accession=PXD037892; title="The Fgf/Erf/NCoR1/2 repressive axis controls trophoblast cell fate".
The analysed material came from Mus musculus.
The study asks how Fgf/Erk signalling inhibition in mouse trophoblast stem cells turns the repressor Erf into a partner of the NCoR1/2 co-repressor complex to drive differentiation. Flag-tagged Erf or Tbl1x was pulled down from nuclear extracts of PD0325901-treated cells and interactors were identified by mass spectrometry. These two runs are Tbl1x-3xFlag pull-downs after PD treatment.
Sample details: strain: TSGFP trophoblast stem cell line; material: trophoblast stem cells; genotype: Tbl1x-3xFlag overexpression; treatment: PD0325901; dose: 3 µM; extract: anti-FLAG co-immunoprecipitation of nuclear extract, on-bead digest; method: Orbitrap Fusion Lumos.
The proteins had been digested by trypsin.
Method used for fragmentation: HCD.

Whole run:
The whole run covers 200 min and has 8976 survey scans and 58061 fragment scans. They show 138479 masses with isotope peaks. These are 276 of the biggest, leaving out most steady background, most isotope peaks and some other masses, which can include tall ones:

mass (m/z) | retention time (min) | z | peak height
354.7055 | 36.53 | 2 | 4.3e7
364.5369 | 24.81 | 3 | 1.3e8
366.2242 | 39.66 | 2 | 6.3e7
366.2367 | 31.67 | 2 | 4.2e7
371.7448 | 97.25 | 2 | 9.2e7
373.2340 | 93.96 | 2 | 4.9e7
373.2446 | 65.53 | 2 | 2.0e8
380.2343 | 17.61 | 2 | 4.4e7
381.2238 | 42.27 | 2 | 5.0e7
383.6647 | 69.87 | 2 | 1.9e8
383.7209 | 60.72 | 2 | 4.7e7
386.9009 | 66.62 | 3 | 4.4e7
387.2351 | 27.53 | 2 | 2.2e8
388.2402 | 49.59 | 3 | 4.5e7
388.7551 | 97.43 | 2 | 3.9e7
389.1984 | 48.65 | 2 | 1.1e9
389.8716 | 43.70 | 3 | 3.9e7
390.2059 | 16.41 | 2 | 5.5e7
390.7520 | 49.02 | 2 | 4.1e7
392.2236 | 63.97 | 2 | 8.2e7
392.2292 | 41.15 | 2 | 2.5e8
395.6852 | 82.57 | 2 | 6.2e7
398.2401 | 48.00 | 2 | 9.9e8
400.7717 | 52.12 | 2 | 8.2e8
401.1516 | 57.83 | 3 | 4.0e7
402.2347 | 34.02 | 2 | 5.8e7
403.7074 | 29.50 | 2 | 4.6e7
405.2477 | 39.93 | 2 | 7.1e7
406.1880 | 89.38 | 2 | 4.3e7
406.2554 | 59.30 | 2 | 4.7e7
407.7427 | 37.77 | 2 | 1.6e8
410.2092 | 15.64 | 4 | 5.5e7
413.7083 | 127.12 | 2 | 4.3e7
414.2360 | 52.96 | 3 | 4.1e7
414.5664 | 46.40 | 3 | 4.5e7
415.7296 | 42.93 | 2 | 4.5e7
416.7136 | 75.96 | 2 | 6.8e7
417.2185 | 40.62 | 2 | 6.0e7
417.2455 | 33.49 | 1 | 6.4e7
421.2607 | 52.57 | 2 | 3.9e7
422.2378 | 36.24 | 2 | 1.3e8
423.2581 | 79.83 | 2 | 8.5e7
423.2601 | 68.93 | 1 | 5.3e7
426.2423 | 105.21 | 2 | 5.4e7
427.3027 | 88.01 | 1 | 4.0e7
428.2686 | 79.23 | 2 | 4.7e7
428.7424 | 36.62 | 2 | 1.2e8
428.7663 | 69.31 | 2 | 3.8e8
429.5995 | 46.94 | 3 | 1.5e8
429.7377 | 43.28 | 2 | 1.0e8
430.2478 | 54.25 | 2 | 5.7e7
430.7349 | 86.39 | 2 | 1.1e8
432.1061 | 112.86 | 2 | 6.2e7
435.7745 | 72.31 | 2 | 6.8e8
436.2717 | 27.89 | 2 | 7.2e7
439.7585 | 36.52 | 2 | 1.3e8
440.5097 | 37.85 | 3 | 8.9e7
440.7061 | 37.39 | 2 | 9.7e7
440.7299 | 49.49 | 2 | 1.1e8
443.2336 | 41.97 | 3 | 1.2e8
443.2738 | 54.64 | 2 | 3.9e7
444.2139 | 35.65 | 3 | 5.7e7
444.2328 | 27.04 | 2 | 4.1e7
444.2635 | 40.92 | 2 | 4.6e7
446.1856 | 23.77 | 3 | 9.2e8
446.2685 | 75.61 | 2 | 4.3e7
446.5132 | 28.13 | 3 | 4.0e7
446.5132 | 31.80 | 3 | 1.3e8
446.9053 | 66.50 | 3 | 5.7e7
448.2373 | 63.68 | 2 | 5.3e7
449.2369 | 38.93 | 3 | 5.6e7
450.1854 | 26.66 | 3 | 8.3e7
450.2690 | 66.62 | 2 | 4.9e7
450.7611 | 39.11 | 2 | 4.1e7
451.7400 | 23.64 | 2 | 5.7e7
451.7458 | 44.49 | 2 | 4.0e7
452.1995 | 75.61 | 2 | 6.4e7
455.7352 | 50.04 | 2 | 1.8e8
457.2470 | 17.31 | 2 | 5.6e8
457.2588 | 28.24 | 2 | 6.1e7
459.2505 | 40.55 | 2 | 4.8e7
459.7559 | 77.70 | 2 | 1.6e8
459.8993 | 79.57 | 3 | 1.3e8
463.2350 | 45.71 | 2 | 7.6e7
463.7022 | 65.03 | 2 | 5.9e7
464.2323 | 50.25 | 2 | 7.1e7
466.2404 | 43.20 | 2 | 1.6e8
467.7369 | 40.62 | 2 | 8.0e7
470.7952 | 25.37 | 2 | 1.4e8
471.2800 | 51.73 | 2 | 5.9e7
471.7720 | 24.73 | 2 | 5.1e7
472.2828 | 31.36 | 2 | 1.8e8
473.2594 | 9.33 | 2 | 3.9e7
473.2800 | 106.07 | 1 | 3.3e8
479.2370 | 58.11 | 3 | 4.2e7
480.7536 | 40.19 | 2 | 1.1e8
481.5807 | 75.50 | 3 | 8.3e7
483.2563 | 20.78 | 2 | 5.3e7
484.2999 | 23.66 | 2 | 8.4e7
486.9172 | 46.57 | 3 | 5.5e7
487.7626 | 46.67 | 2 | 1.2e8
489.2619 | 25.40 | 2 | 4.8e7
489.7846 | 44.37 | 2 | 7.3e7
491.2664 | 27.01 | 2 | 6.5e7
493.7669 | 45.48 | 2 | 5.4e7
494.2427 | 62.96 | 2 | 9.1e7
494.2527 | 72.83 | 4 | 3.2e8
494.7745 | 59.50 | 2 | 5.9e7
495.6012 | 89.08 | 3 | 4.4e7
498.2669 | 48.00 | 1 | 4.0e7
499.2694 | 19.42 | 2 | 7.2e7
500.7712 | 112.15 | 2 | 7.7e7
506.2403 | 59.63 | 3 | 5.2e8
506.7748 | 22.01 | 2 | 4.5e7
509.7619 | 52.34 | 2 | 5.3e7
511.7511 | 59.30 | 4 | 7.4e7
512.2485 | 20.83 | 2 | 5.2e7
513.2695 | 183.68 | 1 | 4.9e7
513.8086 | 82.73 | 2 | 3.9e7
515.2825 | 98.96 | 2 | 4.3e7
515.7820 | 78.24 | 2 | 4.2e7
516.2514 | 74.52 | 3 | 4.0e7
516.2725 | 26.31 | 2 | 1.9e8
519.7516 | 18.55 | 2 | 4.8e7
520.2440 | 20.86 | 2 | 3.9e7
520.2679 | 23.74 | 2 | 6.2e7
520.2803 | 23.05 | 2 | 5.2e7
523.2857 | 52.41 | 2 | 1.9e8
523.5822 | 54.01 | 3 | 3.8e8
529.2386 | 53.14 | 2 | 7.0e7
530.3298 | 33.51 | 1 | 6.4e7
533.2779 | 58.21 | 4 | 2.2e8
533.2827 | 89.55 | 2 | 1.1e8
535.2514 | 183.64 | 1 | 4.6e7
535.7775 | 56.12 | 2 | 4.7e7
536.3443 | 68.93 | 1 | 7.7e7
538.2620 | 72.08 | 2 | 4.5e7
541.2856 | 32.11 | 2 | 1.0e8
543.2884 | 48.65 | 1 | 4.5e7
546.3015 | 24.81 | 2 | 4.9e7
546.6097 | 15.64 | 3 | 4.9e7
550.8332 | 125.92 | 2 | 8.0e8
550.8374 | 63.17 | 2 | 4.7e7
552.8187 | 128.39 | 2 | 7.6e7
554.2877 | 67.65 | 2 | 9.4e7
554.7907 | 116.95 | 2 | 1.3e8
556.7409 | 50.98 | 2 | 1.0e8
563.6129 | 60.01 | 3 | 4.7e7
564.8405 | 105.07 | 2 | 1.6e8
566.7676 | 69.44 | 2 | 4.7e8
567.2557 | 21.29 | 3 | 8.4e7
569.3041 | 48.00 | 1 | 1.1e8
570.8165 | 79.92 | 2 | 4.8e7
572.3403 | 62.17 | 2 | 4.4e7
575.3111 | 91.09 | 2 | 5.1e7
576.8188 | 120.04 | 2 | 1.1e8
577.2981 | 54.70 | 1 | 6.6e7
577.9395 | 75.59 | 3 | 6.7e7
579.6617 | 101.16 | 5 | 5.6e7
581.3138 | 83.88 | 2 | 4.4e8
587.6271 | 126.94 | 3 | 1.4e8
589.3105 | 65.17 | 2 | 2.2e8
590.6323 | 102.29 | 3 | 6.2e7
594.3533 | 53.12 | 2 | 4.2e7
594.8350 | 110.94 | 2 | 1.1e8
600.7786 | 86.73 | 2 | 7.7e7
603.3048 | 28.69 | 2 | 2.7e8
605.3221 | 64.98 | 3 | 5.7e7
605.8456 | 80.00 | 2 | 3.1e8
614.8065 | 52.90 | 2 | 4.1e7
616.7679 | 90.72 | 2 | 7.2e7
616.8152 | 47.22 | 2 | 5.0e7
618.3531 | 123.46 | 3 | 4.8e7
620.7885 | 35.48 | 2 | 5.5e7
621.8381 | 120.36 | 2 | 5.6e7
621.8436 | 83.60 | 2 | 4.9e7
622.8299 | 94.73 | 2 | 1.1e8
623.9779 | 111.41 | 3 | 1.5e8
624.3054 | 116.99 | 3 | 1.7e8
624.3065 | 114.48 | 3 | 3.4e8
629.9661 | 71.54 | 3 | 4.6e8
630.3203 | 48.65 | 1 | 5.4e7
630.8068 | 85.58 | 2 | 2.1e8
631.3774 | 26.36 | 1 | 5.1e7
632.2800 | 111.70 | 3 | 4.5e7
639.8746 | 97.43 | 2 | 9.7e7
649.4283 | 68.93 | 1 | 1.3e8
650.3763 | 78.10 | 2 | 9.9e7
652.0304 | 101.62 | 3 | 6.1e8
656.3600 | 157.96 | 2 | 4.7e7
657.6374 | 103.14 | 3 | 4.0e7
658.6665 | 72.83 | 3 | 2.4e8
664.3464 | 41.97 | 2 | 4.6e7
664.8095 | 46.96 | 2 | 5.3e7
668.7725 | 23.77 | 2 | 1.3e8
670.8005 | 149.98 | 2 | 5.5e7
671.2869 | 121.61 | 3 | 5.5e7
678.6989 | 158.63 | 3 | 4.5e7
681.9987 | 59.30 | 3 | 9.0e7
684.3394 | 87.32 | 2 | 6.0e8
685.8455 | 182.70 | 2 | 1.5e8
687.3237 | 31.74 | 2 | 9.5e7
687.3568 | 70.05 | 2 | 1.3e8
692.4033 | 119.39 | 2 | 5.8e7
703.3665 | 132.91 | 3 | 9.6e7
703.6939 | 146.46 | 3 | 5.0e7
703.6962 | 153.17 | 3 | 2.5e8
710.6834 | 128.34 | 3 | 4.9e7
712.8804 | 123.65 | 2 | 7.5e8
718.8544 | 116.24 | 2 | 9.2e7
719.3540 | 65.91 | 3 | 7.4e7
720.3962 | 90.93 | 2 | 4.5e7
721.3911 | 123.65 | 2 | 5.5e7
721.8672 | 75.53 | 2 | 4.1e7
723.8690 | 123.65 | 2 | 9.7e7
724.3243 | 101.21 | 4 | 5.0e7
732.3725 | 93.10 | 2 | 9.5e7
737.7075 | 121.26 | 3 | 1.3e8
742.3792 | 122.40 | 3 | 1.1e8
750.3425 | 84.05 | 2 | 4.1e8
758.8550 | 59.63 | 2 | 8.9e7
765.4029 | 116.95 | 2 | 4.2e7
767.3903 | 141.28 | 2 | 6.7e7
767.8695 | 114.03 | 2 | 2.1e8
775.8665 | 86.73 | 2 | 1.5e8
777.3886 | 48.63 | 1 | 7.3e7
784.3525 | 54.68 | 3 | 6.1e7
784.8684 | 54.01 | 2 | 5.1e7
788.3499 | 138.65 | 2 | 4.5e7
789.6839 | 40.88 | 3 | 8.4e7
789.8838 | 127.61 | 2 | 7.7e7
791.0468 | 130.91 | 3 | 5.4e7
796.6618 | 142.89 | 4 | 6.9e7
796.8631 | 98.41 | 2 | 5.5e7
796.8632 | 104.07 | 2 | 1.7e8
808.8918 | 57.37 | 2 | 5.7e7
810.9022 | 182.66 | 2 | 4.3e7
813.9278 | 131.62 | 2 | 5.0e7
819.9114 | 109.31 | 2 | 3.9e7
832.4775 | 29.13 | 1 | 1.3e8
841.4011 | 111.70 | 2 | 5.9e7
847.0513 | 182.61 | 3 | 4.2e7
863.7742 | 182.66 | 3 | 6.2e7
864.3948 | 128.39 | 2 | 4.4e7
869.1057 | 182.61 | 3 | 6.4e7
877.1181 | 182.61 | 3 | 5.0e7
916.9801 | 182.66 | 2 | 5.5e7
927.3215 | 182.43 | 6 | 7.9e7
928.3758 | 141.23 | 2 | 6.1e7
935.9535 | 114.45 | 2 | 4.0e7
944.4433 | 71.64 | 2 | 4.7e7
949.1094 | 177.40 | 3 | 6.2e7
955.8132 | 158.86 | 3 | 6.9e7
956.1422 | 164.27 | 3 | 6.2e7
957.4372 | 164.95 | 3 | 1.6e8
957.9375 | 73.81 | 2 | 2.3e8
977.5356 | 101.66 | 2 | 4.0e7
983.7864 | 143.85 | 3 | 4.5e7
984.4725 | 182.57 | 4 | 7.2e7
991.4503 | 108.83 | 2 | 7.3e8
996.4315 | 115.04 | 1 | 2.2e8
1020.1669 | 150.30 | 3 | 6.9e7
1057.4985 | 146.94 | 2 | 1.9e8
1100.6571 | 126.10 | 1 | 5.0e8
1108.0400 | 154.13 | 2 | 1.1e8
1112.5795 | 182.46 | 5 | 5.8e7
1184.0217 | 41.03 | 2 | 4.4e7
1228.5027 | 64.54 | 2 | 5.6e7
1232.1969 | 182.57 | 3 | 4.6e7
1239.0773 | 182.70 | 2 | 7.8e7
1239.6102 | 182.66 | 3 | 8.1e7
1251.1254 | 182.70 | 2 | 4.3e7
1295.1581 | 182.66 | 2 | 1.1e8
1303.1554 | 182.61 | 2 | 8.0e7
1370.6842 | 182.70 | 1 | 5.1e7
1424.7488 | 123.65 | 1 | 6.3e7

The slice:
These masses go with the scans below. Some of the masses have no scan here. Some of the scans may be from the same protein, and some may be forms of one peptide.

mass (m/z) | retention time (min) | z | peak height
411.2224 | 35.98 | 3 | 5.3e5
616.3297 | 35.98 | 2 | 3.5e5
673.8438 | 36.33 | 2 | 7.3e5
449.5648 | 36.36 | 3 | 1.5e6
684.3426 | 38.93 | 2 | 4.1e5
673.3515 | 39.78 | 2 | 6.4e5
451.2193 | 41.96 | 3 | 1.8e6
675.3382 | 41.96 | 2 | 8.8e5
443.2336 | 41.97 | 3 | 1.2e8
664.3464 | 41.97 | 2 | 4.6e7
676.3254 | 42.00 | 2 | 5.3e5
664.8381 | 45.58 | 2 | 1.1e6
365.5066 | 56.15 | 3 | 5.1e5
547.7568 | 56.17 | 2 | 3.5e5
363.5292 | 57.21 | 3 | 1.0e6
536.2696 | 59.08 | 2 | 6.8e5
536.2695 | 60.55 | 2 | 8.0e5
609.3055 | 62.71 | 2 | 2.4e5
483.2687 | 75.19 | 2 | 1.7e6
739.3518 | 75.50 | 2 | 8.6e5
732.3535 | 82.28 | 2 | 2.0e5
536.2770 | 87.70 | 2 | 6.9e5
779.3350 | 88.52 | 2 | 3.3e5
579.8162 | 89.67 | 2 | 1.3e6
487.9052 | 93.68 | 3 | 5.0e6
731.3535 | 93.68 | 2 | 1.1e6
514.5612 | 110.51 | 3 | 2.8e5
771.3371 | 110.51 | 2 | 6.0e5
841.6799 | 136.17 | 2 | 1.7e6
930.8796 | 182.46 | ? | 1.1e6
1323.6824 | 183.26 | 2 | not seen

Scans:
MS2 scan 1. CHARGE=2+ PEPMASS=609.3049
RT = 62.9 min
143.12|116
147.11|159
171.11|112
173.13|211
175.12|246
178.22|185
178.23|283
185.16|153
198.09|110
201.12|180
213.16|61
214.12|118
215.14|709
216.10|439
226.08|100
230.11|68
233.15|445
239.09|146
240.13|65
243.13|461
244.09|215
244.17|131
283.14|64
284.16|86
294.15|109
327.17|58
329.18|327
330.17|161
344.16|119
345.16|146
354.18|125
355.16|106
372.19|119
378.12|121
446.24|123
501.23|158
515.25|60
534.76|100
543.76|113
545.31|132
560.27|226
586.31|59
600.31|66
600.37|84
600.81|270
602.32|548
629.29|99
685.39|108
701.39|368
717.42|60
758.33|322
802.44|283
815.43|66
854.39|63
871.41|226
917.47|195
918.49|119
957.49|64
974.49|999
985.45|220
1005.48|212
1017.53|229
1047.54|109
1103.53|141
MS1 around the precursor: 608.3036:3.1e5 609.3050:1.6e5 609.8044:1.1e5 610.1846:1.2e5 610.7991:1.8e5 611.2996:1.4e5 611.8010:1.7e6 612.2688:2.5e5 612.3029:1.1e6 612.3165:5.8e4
Interpreted peaks: 215.14 (y2-H2O), 216.10 (a2), 226.08 (b2-H2O), 233.15 (y2), 244.09 (b2), 329.18 (y3-H2O), 330.17 (y3-NH3), 354.18 (b3-H2O), 355.16 (b3-NH3), 372.19 (b3), 501.23 (b4), 515.25 (int(EKEQ)), 534.76 (b9-H2O 2+), 543.76 (b9 2+), 629.29 (b5), 758.33 (b6), 854.39 (b7-NH3), 871.41 (b7), 957.49 (y8-NH3), 985.45 (b8)
Leading candidate: NEKEQELNTL, 0.99
From: DNA topoisomerase 2-alpha (Top2a, Q01320)

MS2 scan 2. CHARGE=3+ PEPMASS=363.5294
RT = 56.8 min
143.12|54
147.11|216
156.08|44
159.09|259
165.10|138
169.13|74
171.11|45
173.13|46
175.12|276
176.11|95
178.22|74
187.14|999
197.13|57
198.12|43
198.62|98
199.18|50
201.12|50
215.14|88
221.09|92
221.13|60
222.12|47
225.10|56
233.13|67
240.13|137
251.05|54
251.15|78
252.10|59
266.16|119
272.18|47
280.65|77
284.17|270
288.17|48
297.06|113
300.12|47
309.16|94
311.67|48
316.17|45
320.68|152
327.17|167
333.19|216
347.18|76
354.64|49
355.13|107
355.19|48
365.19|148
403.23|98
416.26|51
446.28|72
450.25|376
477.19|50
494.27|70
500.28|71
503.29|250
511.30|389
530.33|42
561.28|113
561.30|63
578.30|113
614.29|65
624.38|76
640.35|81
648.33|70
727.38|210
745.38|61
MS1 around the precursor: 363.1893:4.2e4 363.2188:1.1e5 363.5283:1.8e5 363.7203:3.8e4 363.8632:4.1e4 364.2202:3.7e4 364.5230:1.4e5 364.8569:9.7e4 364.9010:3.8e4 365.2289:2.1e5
Interpreted peaks: 147.11 (y1), 159.09 (Imm-W), 221.13 (b4 2+), 240.13 (b2-NH3), 300.12 (int(PSD)), 316.17 (y2-NH3), 327.17 (b3-NH3), 333.19 (y2), 446.28 (y3), 561.30 (y4), 648.33 (y5), 727.38 (y6-H2O), 745.38 (y6)
Leading candidate: QKSPSDLWK, 0.99
From: DNA topoisomerase 2-alpha (Top2a, Q01320)

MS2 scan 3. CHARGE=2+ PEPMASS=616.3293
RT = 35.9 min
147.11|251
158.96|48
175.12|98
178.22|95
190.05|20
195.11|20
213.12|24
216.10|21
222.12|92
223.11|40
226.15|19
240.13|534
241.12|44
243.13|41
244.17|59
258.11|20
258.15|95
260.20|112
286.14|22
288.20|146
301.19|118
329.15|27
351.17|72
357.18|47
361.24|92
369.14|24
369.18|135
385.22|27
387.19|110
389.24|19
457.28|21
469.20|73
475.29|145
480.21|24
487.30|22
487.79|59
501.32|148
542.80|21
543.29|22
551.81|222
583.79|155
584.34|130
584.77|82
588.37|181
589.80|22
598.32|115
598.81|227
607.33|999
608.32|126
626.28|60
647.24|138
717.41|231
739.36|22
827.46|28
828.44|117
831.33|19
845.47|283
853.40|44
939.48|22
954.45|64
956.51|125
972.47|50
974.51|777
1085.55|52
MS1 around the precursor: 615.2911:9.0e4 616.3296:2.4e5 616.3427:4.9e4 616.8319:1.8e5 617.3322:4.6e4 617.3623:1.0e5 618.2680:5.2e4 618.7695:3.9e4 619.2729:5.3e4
Interpreted peaks: 147.11 (y1), 216.10 (int(NT)), 240.13 (b2-H2O), 241.12 (b2-NH3), 243.13 (int(EL)), 258.11 (int(EQ)), 258.15 (b2), 260.20 (y2), 357.18 (int(ELN)), 361.24 (y3), 369.18 (b3-H2O), 387.19 (b3), 457.28 (y4-H2O), 475.29 (y4), 542.80 (y9-H2O 2+), 543.29 (y9-NH3 2+), 551.81 (y9 2+), 588.37 (y5), 607.33 (parent-H2O 2+), 626.28 (b5-H2O), 717.41 (y6), 739.36 (b6-H2O), 827.46 (y7-H2O), 828.44 (y7-NH3), 845.47 (y7), 853.40 (b7-H2O), 954.45 (b8-H2O), 956.51 (y8-H2O), 972.47 (b8), 974.51 (y8), 1085.55 (b9)
Leading candidate: EKEQELNTLK, 0.99
From: DNA topoisomerase 2-alpha (Top2a, Q01320)

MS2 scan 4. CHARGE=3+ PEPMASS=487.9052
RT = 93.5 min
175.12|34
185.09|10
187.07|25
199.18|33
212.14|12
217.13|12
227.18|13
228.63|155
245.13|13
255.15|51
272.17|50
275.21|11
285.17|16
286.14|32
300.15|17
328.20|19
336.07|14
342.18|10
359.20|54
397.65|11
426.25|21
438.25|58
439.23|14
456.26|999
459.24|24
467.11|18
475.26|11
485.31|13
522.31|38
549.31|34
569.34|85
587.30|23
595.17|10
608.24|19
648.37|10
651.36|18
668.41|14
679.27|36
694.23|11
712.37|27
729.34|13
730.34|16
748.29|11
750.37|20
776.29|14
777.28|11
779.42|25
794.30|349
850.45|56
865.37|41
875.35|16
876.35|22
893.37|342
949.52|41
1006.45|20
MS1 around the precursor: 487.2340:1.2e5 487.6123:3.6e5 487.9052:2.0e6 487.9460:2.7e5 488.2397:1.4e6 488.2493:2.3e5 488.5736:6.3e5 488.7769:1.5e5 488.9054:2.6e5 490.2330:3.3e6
Interpreted peaks: 175.12 (y1), 185.09 (int(PS)), 187.07 (int(AD)), 228.63 (y4 2+), 255.15 (y2-NH3), 272.17 (y2), 285.17 (y5 2+), 286.14 (int(ADV)), 328.20 (b3), 336.07 (int(C(mmts)AD)), 342.18 (y3-NH3), 359.20 (y3), 397.65 (b7 2+), 438.25 (y4-H2O), 439.23 (y4-NH3), 456.26 (y4), 459.24 (b4), 467.11 (int(MC(mmts)AD)), 569.34 (y5), 608.24 (b5), 668.41 (y6), 679.27 (b6), 776.29 (b7-H2O), 794.30 (b7), 865.37 (a8), 875.35 (b8-H2O), 876.35 (b8-NH3), 893.37 (b8), 1006.45 (b9)
Leading candidate: KAQMC(mmts)ADVLPSPR, 0.99
From: DNA topoisomerase 2-alpha (Top2a, Q01320)
Probably co-isolated: ILDAVVAQEPLHR, charge 3, m/z 487.61; its peaks: 227.18 (b2), 522.31 (y4), 651.36 (y5), 779.42 (y6), 850.45 (y7), 949.52 (y8)

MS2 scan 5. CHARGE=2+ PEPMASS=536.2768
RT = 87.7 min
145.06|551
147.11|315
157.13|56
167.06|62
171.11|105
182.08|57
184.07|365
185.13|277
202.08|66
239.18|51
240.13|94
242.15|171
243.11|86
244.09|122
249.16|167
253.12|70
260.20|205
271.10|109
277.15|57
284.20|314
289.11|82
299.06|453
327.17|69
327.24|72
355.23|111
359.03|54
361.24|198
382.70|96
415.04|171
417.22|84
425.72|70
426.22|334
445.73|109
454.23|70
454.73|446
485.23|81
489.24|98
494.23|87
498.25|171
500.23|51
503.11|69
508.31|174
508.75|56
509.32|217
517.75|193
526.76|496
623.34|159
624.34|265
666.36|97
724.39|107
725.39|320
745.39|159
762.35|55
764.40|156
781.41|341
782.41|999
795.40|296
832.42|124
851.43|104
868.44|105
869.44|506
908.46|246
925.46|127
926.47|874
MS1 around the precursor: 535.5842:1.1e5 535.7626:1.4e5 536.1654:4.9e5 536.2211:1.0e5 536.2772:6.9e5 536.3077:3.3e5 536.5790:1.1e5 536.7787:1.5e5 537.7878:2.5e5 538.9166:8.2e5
Interpreted peaks: 147.11 (y1), 240.13 (b2), 327.17 (b3), 745.39 (y6), 832.42 (y7)
Leading candidate: (pyro)-QKSPSDLWK, 0.90
From: DNA topoisomerase 2-alpha (Top2a, Q01320)

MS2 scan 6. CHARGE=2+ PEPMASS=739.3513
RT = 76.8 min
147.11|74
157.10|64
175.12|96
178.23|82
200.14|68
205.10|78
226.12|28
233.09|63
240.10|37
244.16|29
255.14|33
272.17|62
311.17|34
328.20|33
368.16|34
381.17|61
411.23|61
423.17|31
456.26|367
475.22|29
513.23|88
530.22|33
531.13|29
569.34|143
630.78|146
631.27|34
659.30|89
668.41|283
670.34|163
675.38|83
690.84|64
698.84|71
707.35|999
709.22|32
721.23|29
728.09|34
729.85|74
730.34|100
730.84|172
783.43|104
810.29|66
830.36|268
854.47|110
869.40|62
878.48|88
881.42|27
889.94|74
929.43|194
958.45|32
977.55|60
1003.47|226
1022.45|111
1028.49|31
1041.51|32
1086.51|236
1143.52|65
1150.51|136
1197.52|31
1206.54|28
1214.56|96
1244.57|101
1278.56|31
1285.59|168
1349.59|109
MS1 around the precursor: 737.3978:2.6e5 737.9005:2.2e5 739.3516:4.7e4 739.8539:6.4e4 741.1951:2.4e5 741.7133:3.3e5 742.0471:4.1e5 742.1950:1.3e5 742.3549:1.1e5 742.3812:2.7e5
Relative to scan 4, this peptide measures about 15.99 Da heavier. Recurring here: that scan's b3, y1, y2, y4, y5 and y6. Moved by the same mass: that scan's b7 to 810.29, b9 to 1022.45.
Interpreted peaks: 175.12 (y1), 200.14 (b2), 255.14 (y2-NH3), 272.17 (y2), 311.17 (b3-NH3), 328.20 (b3), 411.23 (b4-CH4SO), 456.26 (y4), 569.34 (y5), 630.78 (y11-H2O 2+), 631.27 (y11-NH3 2+), 668.41 (y6), 707.35 (parent-CH4SO 2+), 730.34 (parent-H2O 2+), 730.84 (parent-NH3 2+), 783.43 (y7), 810.29 (b7), 854.47 (y8), 958.45 (b9-CH4SO), 1003.47 (y9), 1022.45 (b9), 1086.51 (y10-CH4SO), 1150.51 (y10), 1206.54 (b11), 1214.56 (y11-CH4SO), 1278.56 (y11), 1285.59 (y12-CH4SO), 1349.59 (y12)
Leading candidate: KAQM(ox)C(mmts)ADVLPSPR, 0.99
From: DNA topoisomerase 2-alpha (Top2a, Q01320)

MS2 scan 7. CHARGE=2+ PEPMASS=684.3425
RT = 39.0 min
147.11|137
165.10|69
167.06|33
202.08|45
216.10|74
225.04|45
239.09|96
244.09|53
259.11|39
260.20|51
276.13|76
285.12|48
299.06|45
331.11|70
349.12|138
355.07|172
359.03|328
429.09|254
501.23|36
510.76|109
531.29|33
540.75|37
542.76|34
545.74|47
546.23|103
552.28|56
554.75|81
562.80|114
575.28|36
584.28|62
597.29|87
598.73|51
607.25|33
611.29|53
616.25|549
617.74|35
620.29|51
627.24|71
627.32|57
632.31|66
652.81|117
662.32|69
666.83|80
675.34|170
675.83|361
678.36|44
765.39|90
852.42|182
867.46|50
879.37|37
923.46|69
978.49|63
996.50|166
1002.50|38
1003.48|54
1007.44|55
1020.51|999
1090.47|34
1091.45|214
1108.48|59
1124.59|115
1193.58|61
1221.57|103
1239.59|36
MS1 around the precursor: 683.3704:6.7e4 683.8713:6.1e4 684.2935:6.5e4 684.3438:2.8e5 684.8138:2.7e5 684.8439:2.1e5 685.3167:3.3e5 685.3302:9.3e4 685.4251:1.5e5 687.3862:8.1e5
Relative to scan 3, the neutral mass is about 136.03 Da heavier. Recurring here: scan 3's y1 and y2. Shifted by that mass: that scan's b8 to 1108.48 (b9 here), b9 to 1221.57 (b10 here).
Interpreted peaks: 147.11 (y1), 216.10 (a2), 244.09 (b2), 260.20 (y2), 501.23 (b4), 545.74 (b9-H2O 2+), 546.23 (b9-NH3 2+), 554.75 (b9 2+), 562.80 (y9 2+), 611.29 (b10 2+), 627.32 (y10 2+), 675.34 (parent-H2O 2+), 675.83 (parent-NH3 2+), 867.46 (y7), 978.49 (y8-H2O), 996.50 (y8), 1007.44 (b8), 1090.47 (b9-H2O), 1108.48 (b9), 1124.59 (y9), 1193.58 (a10), 1221.57 (b10)
Leading candidate: NEKEQELNTLK, carrying a sodium ion in place of a proton (+21.982 Da) at an undetermined site, 0.90
From: DNA topoisomerase 2-alpha (Top2a, Q01320)

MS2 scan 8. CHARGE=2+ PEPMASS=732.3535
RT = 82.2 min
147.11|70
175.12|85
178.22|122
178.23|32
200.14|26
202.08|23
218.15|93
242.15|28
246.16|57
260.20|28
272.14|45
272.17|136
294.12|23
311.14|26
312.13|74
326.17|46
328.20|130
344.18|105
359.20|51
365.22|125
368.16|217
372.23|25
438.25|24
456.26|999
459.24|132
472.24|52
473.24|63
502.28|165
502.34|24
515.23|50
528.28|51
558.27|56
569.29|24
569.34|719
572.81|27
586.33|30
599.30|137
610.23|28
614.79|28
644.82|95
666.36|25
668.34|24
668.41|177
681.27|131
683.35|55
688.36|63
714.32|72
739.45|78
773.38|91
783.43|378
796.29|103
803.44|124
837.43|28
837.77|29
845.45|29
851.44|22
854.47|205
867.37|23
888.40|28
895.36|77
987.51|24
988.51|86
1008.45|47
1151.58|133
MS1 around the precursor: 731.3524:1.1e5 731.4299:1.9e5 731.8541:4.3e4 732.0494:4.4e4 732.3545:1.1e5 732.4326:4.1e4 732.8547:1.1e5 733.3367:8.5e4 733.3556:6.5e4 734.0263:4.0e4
Relative to scan 4, this peptide measures about 2.00 Da heavier. The peaks in common include scan 4's b3, b4, y1, y2, y3, y4, y5 and y6. Moved by the same mass: that scan's b5 to 610.23, b6 to 681.27, b7 to 796.29, b8 to 895.36, b9 to 1008.45.
Interpreted peaks: 175.12 (y1), 200.14 (b2), 272.17 (y2), 328.20 (b3), 359.20 (y3), 438.25 (y4-H2O), 456.26 (y4), 459.24 (b4), 569.34 (y5), 610.23 (b5), 668.41 (y6), 681.27 (b6), 783.43 (y7), 796.29 (b7), 854.47 (y8), 867.37 (a8), 895.36 (b8), 1008.45 (b9)
Leading candidate: KAQMC(triox)ADVLPSPR, 0.90
From: DNA topoisomerase 2-alpha (Top2a, Q01320)

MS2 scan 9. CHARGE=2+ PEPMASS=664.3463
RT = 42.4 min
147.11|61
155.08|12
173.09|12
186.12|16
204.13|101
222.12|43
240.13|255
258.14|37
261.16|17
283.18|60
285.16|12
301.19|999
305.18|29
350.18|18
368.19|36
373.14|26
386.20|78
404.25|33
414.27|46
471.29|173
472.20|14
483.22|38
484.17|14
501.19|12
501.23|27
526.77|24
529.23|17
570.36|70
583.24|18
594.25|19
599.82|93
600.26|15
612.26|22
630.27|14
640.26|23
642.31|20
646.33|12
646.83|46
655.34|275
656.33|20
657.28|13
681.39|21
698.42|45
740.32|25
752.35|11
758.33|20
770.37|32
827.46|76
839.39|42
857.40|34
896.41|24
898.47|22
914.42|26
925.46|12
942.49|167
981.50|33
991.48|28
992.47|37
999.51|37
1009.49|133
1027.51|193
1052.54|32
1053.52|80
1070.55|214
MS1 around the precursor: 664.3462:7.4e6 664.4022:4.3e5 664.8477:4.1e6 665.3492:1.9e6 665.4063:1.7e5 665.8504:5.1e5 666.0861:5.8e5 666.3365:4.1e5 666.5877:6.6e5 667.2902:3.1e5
Interpreted peaks: 147.11 (y1), 155.08 (int(PG)), 186.12 (y2-H2O), 204.13 (y2), 240.13 (b2-H2O), 258.14 (b2), 283.18 (y3-H2O), 285.16 (int(QVG)), 301.19 (y3), 368.19 (b3-H2O), 373.14 (int(QDE)), 386.20 (b3), 414.27 (y4), 471.29 (y5), 472.20 (int(DEQV)), 483.22 (b4-H2O), 501.19 (int(QDEQ)), 501.23 (b4), 526.77 (y10-H2O 2+), 570.36 (y6), 599.82 (y11 2+), 612.26 (b5-H2O), 630.27 (b5), 655.34 (parent-H2O 2+), 681.39 (y7-NH3), 698.42 (y7), 740.32 (b6-H2O), 758.33 (b6), 827.46 (y8), 839.39 (b7-H2O), 857.40 (b7), 896.41 (b8-H2O), 914.42 (b8), 925.46 (y9-NH3), 942.49 (y9), 999.51 (a9), 1009.49 (b9-H2O), 1027.51 (b9), 1052.54 (y10-H2O), 1053.52 (y10-NH3), 1070.55 (y10)
Leading candidate: EKQDEQVGLPGK, 0.99
From: DNA topoisomerase 2-alpha (Top2a, Q01320)

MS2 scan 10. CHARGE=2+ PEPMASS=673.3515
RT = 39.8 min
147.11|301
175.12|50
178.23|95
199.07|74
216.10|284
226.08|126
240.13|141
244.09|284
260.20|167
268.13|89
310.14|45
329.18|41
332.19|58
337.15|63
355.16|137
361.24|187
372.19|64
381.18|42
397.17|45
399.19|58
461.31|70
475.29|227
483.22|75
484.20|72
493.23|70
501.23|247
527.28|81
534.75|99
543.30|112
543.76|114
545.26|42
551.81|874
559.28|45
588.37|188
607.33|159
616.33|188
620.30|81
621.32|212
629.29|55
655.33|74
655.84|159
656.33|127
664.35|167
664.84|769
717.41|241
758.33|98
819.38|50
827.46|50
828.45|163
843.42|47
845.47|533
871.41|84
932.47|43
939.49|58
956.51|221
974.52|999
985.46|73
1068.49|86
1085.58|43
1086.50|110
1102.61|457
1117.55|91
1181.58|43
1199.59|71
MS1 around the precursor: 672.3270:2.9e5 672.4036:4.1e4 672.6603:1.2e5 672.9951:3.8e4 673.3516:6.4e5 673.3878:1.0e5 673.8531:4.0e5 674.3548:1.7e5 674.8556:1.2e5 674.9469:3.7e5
Relative to scan 7, the neutral mass is about 21.98 Da lighter. The peaks in common include scan 7's b2, b4, y1 and y2. Moved by the same mass, divided by the ion's charge: that scan's b8 to 985.46, b9 to 1086.50, b9 2+ to 543.76, b10 to 1199.59, y7 to 845.47.
Interpreted peaks: 147.11 (y1), 216.10 (a2), 226.08 (b2-H2O), 244.09 (b2), 260.20 (y2), 329.18 (int(LNT)), 355.16 (b3-NH3), 361.24 (y3), 372.19 (b3), 475.29 (y4), 483.22 (b4-H2O), 484.20 (b4-NH3), 493.23 (b8 2+), 501.23 (b4), 534.75 (b9-H2O 2+), 543.30 (y9-NH3 2+), 543.76 (b9 2+), 551.81 (y9 2+), 588.37 (y5), 607.33 (y10-H2O 2+), 616.33 (y10 2+), 629.29 (b5), 664.35 (parent-H2O 2+), 664.84 (parent-NH3 2+), 717.41 (y6), 758.33 (b6), 827.46 (y7-H2O), 828.45 (y7-NH3), 843.42 (a7), 845.47 (y7), 871.41 (b7), 956.51 (y8-H2O), 974.52 (y8), 985.46 (b8), 1068.49 (b9-H2O), 1085.58 (y9-NH3), 1086.50 (b9), 1102.61 (y9), 1181.58 (b10-H2O), 1199.59 (b10)
Leading candidate: NEKEQELNTLK, 0.99
From: DNA topoisomerase 2-alpha (Top2a, Q01320)

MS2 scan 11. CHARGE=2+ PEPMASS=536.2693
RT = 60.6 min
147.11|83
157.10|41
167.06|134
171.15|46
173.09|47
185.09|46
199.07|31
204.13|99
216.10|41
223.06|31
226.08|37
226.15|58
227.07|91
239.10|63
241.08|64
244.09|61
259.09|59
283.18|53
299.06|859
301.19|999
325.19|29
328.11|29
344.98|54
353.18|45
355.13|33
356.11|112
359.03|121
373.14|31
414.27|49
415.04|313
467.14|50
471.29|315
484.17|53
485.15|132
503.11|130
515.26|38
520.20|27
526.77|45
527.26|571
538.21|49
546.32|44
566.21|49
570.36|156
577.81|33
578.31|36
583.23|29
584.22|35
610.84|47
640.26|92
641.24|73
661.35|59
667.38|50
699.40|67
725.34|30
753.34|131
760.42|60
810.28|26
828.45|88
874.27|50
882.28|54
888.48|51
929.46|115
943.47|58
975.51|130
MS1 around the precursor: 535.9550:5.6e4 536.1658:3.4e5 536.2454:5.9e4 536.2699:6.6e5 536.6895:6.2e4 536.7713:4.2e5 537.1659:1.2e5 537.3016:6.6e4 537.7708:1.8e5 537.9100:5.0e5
Against scan 9, the neutral mass is about 256.15 Da lighter. Shared peaks include scan 9's y1, y2, y3, y4, y5 and y6.
Interpreted peaks: 147.11 (y1), 157.10 (int(VG)), 204.13 (y2), 216.10 (a2), 226.08 (b2-H2O), 227.07 (b2-NH3), 241.08 (int(EQ(deam)-H2O)), 244.09 (b2), 259.09 (int(EQ(deam))), 283.18 (y3-H2O), 301.19 (y3), 325.19 (int(GLPG)), 355.13 (b3-H2O), 356.11 (b3-NH3), 373.14 (b3), 414.27 (y4), 471.29 (y5), 484.17 (b4-H2O), 485.15 (b4-NH3), 527.26 (parent-H2O 2+), 570.36 (y6), 583.23 (b5-H2O), 584.22 (b5-NH3), 640.26 (b6-H2O), 641.24 (b6-NH3), 699.40 (y7), 753.34 (b7-H2O), 828.45 (y8), 943.47 (y9)
Leading candidate: QDEQ(deam)VGLPGK, 0.99
From: DNA topoisomerase 2-alpha (Top2a, Q01320)

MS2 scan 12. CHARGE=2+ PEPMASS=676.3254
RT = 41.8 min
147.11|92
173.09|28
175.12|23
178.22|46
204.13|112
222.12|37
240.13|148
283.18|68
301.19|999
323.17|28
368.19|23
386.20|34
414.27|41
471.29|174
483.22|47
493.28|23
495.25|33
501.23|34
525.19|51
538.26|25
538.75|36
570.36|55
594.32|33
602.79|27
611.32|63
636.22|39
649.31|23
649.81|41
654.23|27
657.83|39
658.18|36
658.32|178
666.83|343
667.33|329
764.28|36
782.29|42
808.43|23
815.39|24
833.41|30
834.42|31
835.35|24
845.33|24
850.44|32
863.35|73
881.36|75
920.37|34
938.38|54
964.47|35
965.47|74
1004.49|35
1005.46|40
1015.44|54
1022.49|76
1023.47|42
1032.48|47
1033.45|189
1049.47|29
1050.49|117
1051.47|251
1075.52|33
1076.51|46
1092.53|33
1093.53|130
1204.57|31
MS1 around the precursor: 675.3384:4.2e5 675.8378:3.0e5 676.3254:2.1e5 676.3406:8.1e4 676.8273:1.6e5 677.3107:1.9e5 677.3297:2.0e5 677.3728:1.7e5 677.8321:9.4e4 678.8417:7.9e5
Relative to scan 9, the neutral mass is about 23.96 Da heavier. Recurring here: that scan's b3, y1, y2, y3, y4, y5 and y6. Shifted by that mass: scan 9's b4 to 525.19, b5 to 654.23, b6 to 782.29, b7 to 881.36, b8 to 938.38.
Interpreted peaks: 147.11 (y1), 204.13 (y2), 240.13 (b2-H2O), 283.18 (y3-H2O), 301.19 (y3), 368.19 (b3-H2O), 386.20 (b3), 414.27 (y4), 471.29 (y5), 525.19 (b4), 538.75 (y10-H2O 2+), 570.36 (y6), 636.22 (b5-H2O), 654.23 (b5), 667.33 (parent-H2O 2+), 764.28 (b6-H2O), 782.29 (b6), 863.35 (b7-H2O), 881.36 (b7), 920.37 (b8-H2O), 938.38 (b8), 1023.47 (a9), 1033.45 (b9-H2O), 1051.47 (b9), 1076.51 (y10-H2O)
Leading candidate: EKQDEQVGLPGK + an aluminium ion in place of three protons (+23.958 Da) (site open), 0.90
From: DNA topoisomerase 2-alpha (Top2a, Q01320)

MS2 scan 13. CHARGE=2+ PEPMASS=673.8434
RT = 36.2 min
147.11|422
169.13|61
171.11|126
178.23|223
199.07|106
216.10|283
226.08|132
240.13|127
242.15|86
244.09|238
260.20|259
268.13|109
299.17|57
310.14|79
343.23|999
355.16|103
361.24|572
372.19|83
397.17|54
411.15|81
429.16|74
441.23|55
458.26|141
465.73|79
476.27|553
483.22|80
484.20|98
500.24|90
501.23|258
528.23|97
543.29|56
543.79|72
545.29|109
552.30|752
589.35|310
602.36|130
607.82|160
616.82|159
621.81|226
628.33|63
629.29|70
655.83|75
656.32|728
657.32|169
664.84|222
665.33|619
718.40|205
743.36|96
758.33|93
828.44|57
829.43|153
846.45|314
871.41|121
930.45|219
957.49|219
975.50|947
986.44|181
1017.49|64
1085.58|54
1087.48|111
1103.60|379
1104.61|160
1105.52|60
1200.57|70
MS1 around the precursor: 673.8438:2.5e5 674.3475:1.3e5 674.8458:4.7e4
Relative to scan 10, this peptide measures about 0.98 Da heavier. Shared peaks include scan 10's b3, b4, b5, b6, b7, y1, y2 and y3. Moved by the same mass: that scan's b8 to 986.44, b9 to 1087.48, b10 to 1200.57, y4 to 476.27, y5 to 589.35.
Interpreted peaks: 147.11 (y1), 216.10 (a2), 226.08 (b2-H2O), 244.09 (b2), 260.20 (y2), 343.23 (y3-H2O), 355.16 (b3-NH3), 361.24 (y3), 372.19 (b3), 458.26 (y4-H2O), 476.27 (y4), 483.22 (b4-H2O), 484.20 (b4-NH3), 500.24 (int(EQEL)), 501.23 (b4), 543.29 (y9-H2O 2+), 543.79 (y9-NH3 2+), 552.30 (y9 2+), 589.35 (y5), 607.82 (y10-H2O 2+), 616.82 (y10 2+), 629.29 (b5), 664.84 (parent-H2O 2+), 665.33 (parent-NH3 2+), 718.40 (y6), 758.33 (b6), 828.44 (y7-H2O), 829.43 (y7-NH3), 846.45 (y7), 871.41 (b7), 957.49 (y8-H2O), 975.50 (y8), 986.44 (b8), 1085.58 (y9-H2O), 1087.48 (b9), 1103.60 (y9), 1200.57 (b10)
Leading candidate: NEKEQELN(deam)TLK, 0.99
From: DNA topoisomerase 2-alpha (Top2a, Q01320)

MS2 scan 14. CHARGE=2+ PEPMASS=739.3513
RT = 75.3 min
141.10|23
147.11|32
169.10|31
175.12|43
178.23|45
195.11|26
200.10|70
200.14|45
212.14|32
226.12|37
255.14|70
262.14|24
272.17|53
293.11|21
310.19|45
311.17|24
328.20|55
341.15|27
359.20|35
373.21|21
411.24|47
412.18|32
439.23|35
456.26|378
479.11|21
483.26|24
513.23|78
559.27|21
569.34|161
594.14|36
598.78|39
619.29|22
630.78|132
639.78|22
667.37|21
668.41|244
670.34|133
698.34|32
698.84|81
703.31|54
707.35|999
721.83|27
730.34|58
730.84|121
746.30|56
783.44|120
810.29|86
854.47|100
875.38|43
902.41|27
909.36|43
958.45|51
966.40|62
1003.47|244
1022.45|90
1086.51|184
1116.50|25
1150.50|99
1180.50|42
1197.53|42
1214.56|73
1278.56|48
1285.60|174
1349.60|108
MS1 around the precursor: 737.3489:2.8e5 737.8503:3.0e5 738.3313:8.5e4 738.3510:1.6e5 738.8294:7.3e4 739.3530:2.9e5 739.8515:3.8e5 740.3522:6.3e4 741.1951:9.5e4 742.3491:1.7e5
The same precursor as scan 6. The peaks in common include that scan's y5, y6, y7, y8, y9, y10, y11 and y12.
Interpreted peaks: 175.12 (y1), 200.10 (int(AQ)), 200.14 (b2), 255.14 (y2-NH3), 272.17 (y2), 310.19 (b3-H2O), 311.17 (b3-NH3), 328.20 (b3), 359.20 (y3), 411.24 (b4-CH4SO), 439.23 (y4-NH3), 456.26 (y4), 569.34 (y5), 630.78 (y11-H2O 2+), 639.78 (y11 2+), 668.41 (y6), 707.35 (parent-CH4SO 2+), 730.34 (parent-H2O 2+), 730.84 (parent-NH3 2+), 746.30 (b7-CH4SO), 783.44 (y7), 810.29 (b7), 854.47 (y8), 909.36 (b8), 958.45 (b9-CH4SO), 1003.47 (y9), 1022.45 (b9), 1086.51 (y10-CH4SO), 1150.50 (y10), 1214.56 (y11-CH4SO), 1278.56 (y11), 1285.60 (y12-CH4SO), 1349.60 (y12)
Leading candidate: KAQM(ox)C(mmts)ADVLPSPR, 0.99
From: DNA topoisomerase 2-alpha (Top2a, Q01320)

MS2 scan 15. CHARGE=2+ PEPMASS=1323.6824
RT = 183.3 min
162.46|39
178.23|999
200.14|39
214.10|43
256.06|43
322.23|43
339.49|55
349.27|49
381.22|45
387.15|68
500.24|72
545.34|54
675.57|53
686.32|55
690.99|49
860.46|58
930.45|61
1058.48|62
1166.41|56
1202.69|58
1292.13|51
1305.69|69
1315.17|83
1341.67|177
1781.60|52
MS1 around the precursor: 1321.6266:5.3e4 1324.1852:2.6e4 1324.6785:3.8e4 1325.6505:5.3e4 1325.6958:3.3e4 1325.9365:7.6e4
Interpreted peaks: 200.14 (y2-H2O), 387.15 (b4), 500.24 (b5), 545.34 (y5), 686.32 (b6), 930.45 (b16 2+), 1058.48 (b9), 1305.69 (y11), 1315.17 (parent-NH3 2+), 1341.67 (b12)
Leading candidate: SPSDLWKEDLAVFIEELEVVEAK, 0.90
From: DNA topoisomerase 2-alpha (Top2a, Q01320)

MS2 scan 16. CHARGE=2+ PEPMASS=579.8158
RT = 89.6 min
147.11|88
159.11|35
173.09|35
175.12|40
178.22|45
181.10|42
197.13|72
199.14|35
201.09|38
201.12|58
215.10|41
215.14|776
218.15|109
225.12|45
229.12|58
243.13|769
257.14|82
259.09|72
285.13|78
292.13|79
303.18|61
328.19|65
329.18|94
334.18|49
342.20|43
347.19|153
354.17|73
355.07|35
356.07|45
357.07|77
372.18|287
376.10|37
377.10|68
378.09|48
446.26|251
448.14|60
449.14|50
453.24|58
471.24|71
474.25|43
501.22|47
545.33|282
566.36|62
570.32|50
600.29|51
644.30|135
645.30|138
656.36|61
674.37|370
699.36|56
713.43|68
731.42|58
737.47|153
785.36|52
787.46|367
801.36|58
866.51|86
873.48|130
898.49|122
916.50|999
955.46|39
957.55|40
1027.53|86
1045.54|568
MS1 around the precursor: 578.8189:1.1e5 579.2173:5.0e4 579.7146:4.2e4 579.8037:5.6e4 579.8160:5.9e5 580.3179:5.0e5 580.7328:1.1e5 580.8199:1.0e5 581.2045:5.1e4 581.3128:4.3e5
Interpreted peaks: 147.11 (y1), 173.09 (int(EA-CO)), 199.14 (int(VV)), 201.09 (int(EA)), 201.12 (y2-NH3), 215.14 (a2), 218.15 (y2), 225.12 (b2-H2O), 229.12 (int(EV)), 243.13 (b2), 259.09 (int(EE)), 328.19 (int(EVV)), 329.18 (y3-H2O), 342.20 (int(LEV)), 347.19 (y3), 354.17 (b3-H2O), 372.18 (b3), 446.26 (y4), 471.24 (int(ELEV)), 501.22 (int(EELE)), 545.33 (y5), 656.36 (y6-H2O), 674.37 (y6), 787.46 (y7), 898.49 (y8-H2O), 916.50 (y8), 1027.53 (y9-H2O), 1045.54 (y9)
Leading candidate: IEELEVVEAK, 0.99
From: DNA topoisomerase 2-alpha (Top2a, Q01320)

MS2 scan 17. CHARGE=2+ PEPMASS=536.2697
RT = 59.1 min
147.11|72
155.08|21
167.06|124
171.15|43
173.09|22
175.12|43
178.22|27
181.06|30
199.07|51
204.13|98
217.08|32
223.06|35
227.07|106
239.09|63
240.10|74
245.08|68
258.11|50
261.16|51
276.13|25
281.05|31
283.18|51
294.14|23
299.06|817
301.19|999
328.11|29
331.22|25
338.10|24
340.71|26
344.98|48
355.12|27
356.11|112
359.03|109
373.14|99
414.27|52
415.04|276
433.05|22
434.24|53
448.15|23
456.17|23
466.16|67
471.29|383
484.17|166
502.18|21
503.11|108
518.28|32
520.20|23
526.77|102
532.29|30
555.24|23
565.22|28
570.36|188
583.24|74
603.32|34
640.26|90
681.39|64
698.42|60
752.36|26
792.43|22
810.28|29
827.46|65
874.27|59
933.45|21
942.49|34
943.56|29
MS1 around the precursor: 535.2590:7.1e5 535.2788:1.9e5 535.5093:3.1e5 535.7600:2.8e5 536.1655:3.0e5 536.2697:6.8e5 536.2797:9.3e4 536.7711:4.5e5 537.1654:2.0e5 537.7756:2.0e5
The same precursor as scan 11. A modification may sit on another residue here, which would move the fragments between the two sites. The peaks in common include scan 11's y1, y2, y3, y4, y5 and y6.
Interpreted peaks: 147.11 (y1), 155.08 (int(PG)), 204.13 (y2), 217.08 (a2), 227.07 (b2-H2O), 240.10 (int(EQ-H2O)), 245.08 (b2), 258.11 (int(EQ)), 283.18 (y3-H2O), 301.19 (y3), 355.12 (int(DEQ-H2O)), 356.11 (b3-H2O), 373.14 (int(DEQ)), 414.27 (y4), 471.29 (y5), 484.17 (b4-H2O), 502.18 (b4), 570.36 (y6), 583.24 (b5-H2O), 640.26 (b6-H2O), 681.39 (y7-NH3), 698.42 (y7), 827.46 (y8), 942.49 (y9)
Leading candidate: Q(deam)DEQVGLPGK, 0.99
From: DNA topoisomerase 2-alpha (Top2a, Q01320)

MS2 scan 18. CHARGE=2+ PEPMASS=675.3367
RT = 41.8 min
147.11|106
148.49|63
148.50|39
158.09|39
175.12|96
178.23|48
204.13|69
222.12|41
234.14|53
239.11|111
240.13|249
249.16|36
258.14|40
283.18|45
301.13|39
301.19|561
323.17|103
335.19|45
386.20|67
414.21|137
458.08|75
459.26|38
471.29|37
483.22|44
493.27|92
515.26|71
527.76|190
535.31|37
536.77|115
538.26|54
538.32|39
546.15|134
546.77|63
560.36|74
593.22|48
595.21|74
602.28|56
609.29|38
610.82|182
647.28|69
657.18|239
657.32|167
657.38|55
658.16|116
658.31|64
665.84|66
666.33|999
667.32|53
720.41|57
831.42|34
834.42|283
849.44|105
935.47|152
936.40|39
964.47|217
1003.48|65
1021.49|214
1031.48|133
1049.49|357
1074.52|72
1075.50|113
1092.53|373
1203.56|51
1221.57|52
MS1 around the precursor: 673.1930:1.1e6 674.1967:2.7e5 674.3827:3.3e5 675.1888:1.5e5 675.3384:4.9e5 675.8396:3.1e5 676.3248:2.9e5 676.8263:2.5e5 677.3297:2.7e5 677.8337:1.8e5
Relative to scan 9, this peptide measures about 21.98 Da heavier. Shared peaks include scan 9's b2, b3, y1, y2, y3 and y5. Moved by the same mass: scan 9's b8 to 936.40, b9 to 1049.49, y8 to 849.44, y9 to 964.47, y10 to 1092.53.
Interpreted peaks: 147.11 (y1), 204.13 (y2), 240.13 (b2-H2O), 258.14 (b2), 283.18 (y3-H2O), 301.19 (y3), 386.20 (b3), 471.29 (y5), 483.22 (b4-H2O), 546.77 (y10 2+), 602.28 (b11 2+), 610.82 (y11 2+), 666.33 (parent-H2O 2+), 849.44 (y8), 936.40 (b8), 964.47 (y9), 1021.49 (a9), 1031.48 (b9-H2O), 1049.49 (b9), 1074.52 (y10-H2O), 1075.50 (y10-NH3), 1092.53 (y10), 1203.56 (b11)
Leading candidate: EKQDEQVGLPGK, carrying a sodium ion in place of a proton (+21.982 Da) at an undetermined site, 0.90
From: DNA topoisomerase 2-alpha (Top2a, Q01320)

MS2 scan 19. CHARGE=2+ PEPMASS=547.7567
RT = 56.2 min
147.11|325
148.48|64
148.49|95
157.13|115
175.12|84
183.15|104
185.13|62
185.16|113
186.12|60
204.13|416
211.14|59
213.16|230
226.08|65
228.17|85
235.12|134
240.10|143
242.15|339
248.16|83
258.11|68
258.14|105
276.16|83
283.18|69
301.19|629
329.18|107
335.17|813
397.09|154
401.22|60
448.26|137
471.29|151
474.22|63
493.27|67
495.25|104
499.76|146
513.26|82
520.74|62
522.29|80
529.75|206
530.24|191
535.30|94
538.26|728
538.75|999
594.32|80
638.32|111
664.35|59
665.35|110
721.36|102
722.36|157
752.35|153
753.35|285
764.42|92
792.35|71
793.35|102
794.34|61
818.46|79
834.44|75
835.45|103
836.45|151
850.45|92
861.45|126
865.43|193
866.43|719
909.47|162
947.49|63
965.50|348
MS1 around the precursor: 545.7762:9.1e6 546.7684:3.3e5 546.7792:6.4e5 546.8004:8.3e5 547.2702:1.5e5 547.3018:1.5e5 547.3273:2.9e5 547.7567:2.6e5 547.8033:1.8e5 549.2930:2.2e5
Compared with scan 12, the neutral mass is about 257.14 Da lighter. The peaks in common include that scan's y1, y2, y3 and y5. Shifted by that mass: scan 12's b5 to 397.09 (b3 here).
Interpreted peaks: 147.11 (y1), 186.12 (y2-H2O), 204.13 (y2), 226.08 (b2-H2O), 283.18 (y3-H2O), 301.19 (y3), 397.09 (b3), 471.29 (y5), 538.75 (parent-H2O 2+)
Leading candidate: QDEQVGLPGK plus an aluminium ion in place of three protons (+23.958 Da), site not determined, 0.90
From: DNA topoisomerase 2-alpha (Top2a, Q01320)

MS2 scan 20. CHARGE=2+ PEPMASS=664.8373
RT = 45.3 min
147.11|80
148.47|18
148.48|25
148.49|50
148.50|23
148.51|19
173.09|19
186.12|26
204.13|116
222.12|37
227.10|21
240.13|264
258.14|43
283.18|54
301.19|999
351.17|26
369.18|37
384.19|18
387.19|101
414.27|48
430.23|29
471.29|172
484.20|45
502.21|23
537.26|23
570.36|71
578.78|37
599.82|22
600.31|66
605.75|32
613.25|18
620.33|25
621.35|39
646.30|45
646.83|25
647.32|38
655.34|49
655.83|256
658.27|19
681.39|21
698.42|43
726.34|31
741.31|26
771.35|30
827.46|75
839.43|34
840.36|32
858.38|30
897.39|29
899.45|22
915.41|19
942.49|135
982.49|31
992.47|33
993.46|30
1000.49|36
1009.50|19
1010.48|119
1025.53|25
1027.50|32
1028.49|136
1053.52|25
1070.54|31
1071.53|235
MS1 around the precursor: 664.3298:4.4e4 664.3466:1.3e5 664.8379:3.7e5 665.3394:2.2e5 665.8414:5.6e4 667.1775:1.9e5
Against scan 9, the neutral mass is about 0.98 Da heavier. The peaks in common include that scan's y2, y3, y4, y5, y6, y7, y8 and y9. Shifted by that mass: that scan's b3 to 387.19, b4 to 502.21, b7 to 858.38, b8 to 915.41, b9 to 1028.49.
Interpreted peaks: 147.11 (y1), 186.12 (y2-H2O), 204.13 (y2), 240.13 (b2-H2O), 258.14 (b2), 283.18 (y3-H2O), 301.19 (y3), 369.18 (b3-H2O), 387.19 (b3), 414.27 (y4), 471.29 (y5), 484.20 (b4-H2O), 502.21 (b4), 570.36 (y6), 600.31 (y11 2+), 613.25 (b5-H2O), 655.83 (parent-H2O 2+), 681.39 (y7-NH3), 698.42 (y7), 741.31 (b6-H2O), 827.46 (y8), 858.38 (b7), 897.39 (b8-H2O), 915.41 (b8), 942.49 (y9), 1000.49 (a9), 1010.48 (b9-H2O), 1028.49 (b9), 1053.52 (y10-H2O), 1071.53 (y10)
Leading candidate: EKQ(deam)DEQVGLPGK, 0.99
From: DNA topoisomerase 2-alpha (Top2a, Q01320)

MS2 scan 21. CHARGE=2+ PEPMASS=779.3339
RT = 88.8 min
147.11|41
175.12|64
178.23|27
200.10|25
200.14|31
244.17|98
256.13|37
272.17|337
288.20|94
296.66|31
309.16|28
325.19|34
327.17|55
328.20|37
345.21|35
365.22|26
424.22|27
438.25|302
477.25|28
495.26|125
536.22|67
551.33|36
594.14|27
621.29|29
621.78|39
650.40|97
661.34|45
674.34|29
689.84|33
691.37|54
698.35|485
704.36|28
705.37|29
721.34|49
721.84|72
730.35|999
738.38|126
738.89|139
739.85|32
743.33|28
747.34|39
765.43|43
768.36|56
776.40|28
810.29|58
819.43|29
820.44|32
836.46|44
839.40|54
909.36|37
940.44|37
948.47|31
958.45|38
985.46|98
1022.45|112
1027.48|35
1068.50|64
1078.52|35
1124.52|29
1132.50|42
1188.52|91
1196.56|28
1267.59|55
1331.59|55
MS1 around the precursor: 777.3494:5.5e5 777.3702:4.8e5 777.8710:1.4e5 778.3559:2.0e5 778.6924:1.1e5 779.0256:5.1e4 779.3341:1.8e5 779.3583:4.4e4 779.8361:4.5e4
Against scan 6, this peptide measures about 79.97 Da heavier. The peaks in common include that scan's b2, b3, b7, b9, y1 and y2. Moved by the same mass: that scan's y4 to 536.22.
Interpreted peaks: 175.12 (y1), 200.10 (int(AQ)), 200.14 (b2), 272.17 (y2), 328.20 (b3), 438.25 (y4-H3PO4), 536.22 (y4), 551.33 (y5-H3PO4), 650.40 (y6-H3PO4), 730.35 (parent-H3PO4 2+), 747.34 (parent-CH4SO 2+), 765.43 (y7-H3PO4), 810.29 (b7), 836.46 (y8-H3PO4), 909.36 (b8), 958.45 (b9-CH4SO), 985.46 (y9-H3PO4), 1022.45 (b9), 1132.50 (y10-H3PO4), 1188.52 (b11-H3PO4), 1331.59 (y12-H3PO4)
Leading candidate: KAQM(ox)C(mmts)ADVLPS(ph)PR, 0.98
From: DNA topoisomerase 2-alpha (Top2a, Q01320)

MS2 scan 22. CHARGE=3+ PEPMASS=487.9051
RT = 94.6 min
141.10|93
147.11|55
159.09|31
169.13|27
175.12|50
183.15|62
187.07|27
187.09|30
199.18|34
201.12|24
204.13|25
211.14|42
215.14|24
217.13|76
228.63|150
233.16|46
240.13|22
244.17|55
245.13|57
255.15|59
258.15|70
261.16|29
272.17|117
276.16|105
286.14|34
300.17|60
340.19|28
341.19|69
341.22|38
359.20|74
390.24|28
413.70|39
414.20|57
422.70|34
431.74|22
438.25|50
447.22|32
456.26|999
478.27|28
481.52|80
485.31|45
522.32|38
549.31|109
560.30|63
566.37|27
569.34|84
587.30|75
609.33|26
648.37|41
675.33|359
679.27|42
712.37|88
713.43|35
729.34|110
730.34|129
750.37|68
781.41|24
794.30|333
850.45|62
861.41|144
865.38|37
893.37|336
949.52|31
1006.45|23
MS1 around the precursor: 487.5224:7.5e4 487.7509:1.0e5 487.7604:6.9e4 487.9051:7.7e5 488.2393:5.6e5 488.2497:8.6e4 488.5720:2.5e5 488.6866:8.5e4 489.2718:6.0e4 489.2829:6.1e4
The same precursor as scan 4. Shared peaks include that scan's b8, b9, y1, y2, y3, y4, y4 2+ and y5.
Interpreted peaks: 175.12 (y1), 183.15 (int(LP-CO)), 187.07 (int(AD)), 211.14 (int(LP)), 228.63 (y4 2+), 255.15 (y2-NH3), 272.17 (y2), 286.14 (int(ADV)), 341.19 (y3-H2O), 359.20 (y3), 438.25 (y4-H2O), 456.26 (y4), 569.34 (y5), 679.27 (b6), 794.30 (b7), 865.38 (a8), 893.37 (b8), 1006.45 (b9)
Leading candidate: KAQMC(mmts)ADVLPSPR, 0.99
From: DNA topoisomerase 2-alpha (Top2a, Q01320)

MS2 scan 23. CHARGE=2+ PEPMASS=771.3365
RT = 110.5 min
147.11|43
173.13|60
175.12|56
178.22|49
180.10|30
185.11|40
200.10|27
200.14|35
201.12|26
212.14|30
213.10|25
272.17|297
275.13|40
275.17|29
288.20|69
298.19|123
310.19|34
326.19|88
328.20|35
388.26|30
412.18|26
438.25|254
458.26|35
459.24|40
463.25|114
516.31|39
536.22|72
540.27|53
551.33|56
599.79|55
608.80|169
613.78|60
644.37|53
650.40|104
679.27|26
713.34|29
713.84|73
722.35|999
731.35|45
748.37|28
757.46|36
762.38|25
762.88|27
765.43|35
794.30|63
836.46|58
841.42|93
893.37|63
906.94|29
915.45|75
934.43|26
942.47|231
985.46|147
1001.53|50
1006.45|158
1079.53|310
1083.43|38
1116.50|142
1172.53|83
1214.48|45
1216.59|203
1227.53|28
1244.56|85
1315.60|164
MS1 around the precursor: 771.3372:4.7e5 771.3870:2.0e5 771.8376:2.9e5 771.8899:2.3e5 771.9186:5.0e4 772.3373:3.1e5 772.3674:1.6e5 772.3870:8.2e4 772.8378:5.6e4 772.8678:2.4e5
Compared with scan 21, this peptide measures about 15.99 Da lighter. Shared peaks include scan 21's b2, b3, y1, y2 and y4. Moved by the same mass: scan 21's b7 to 794.30, b8 to 893.37, b9 to 1006.45.
Interpreted peaks: 175.12 (y1), 200.10 (int(AQ)), 200.14 (b2), 272.17 (y2), 310.19 (b3-H2O), 328.20 (b3), 438.25 (y4-H3PO4), 459.24 (b4), 536.22 (y4), 551.33 (y5-H3PO4), 650.40 (y6-H3PO4), 679.27 (b6), 722.35 (parent-H3PO4 2+), 731.35 (y6-NH3), 748.37 (y6), 765.43 (y7-H3PO4), 794.30 (b7), 836.46 (y8-H3PO4), 893.37 (b8), 934.43 (y8), 985.46 (y9-H3PO4), 1006.45 (b9), 1083.43 (y9), 1116.50 (y10-H3PO4), 1172.53 (b11-H3PO4), 1214.48 (y10), 1244.56 (y11-H3PO4), 1315.60 (y12-H3PO4)
Leading candidate: KAQMC(mmts)ADVLPS(ph)PR, 0.99
From: DNA topoisomerase 2-alpha (Top2a, Q01320)

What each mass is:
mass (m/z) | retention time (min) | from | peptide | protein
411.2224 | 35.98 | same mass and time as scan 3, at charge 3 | EKEQELNTLK | Top2a
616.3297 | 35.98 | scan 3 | EKEQELNTLK | Top2a
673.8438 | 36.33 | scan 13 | NEKEQELN(deam)TLK | Top2a
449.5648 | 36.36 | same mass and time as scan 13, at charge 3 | NEKEQELN(deam)TLK | Top2a
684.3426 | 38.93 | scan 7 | NEKEQELNTLK + a sodium ion in place of a proton (+21.982 Da) (site open) | Top2a
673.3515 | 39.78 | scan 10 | NEKEQELNTLK | Top2a
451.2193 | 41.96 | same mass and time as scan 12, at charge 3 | EKQDEQVGLPGK with an aluminium ion in place of three protons (+23.958 Da); the site is not settled | Top2a
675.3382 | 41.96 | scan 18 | EKQDEQVGLPGK, carrying a sodium ion in place of a proton (+21.982 Da) at an undetermined site | Top2a
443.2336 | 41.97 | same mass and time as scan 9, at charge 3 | EKQDEQVGLPGK | Top2a
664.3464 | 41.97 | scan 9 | EKQDEQVGLPGK | Top2a
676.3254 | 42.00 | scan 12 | EKQDEQVGLPGK + an aluminium ion in place of three protons (+23.958 Da) (site open) | Top2a
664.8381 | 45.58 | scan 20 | EKQ(deam)DEQVGLPGK | Top2a
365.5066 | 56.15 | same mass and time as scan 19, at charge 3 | QDEQVGLPGK with an aluminium ion in place of three protons (+23.958 Da) (unlocalised) | Top2a
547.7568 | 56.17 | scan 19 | QDEQVGLPGK with an aluminium ion in place of three protons (+23.958 Da) (unlocalised) | Top2a
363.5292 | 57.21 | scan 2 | QKSPSDLWK | Top2a
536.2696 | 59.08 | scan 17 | Q(deam)DEQVGLPGK | Top2a
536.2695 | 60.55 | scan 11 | QDEQ(deam)VGLPGK | Top2a
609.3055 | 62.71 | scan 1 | NEKEQELNTL | Top2a
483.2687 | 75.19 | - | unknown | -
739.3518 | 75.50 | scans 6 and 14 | KAQM(ox)C(mmts)ADVLPSPR | Top2a
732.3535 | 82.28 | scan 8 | KAQMC(triox)ADVLPSPR | Top2a
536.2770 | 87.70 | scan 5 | (pyro)-QKSPSDLWK | Top2a
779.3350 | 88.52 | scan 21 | KAQM(ox)C(mmts)ADVLPS(ph)PR | Top2a
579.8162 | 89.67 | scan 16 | IEELEVVEAK | Top2a
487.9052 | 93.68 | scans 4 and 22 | KAQMC(mmts)ADVLPSPR | Top2a
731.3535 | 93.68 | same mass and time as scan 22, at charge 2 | KAQMC(mmts)ADVLPSPR | Top2a
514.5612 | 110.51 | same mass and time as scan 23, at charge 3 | KAQMC(mmts)ADVLPS(ph)PR | Top2a
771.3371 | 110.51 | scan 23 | KAQMC(mmts)ADVLPS(ph)PR | Top2a
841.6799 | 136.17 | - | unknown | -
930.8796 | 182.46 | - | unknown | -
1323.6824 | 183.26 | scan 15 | SPSDLWKEDLAVFIEELEVVEAK | Top2a

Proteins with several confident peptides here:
- Scans 1, 2, 3, 4, 5, 6, 7, 8, 9, 10, 11, 12, 13, 14, 15, 16, 17, 18, 19, 20, 21, 22 and 23: 9 peptides of DNA topoisomerase 2-alpha (Top2a, Q01320). These scans cover residues 1146-1193 and 1201-1213 of its 1528 residues.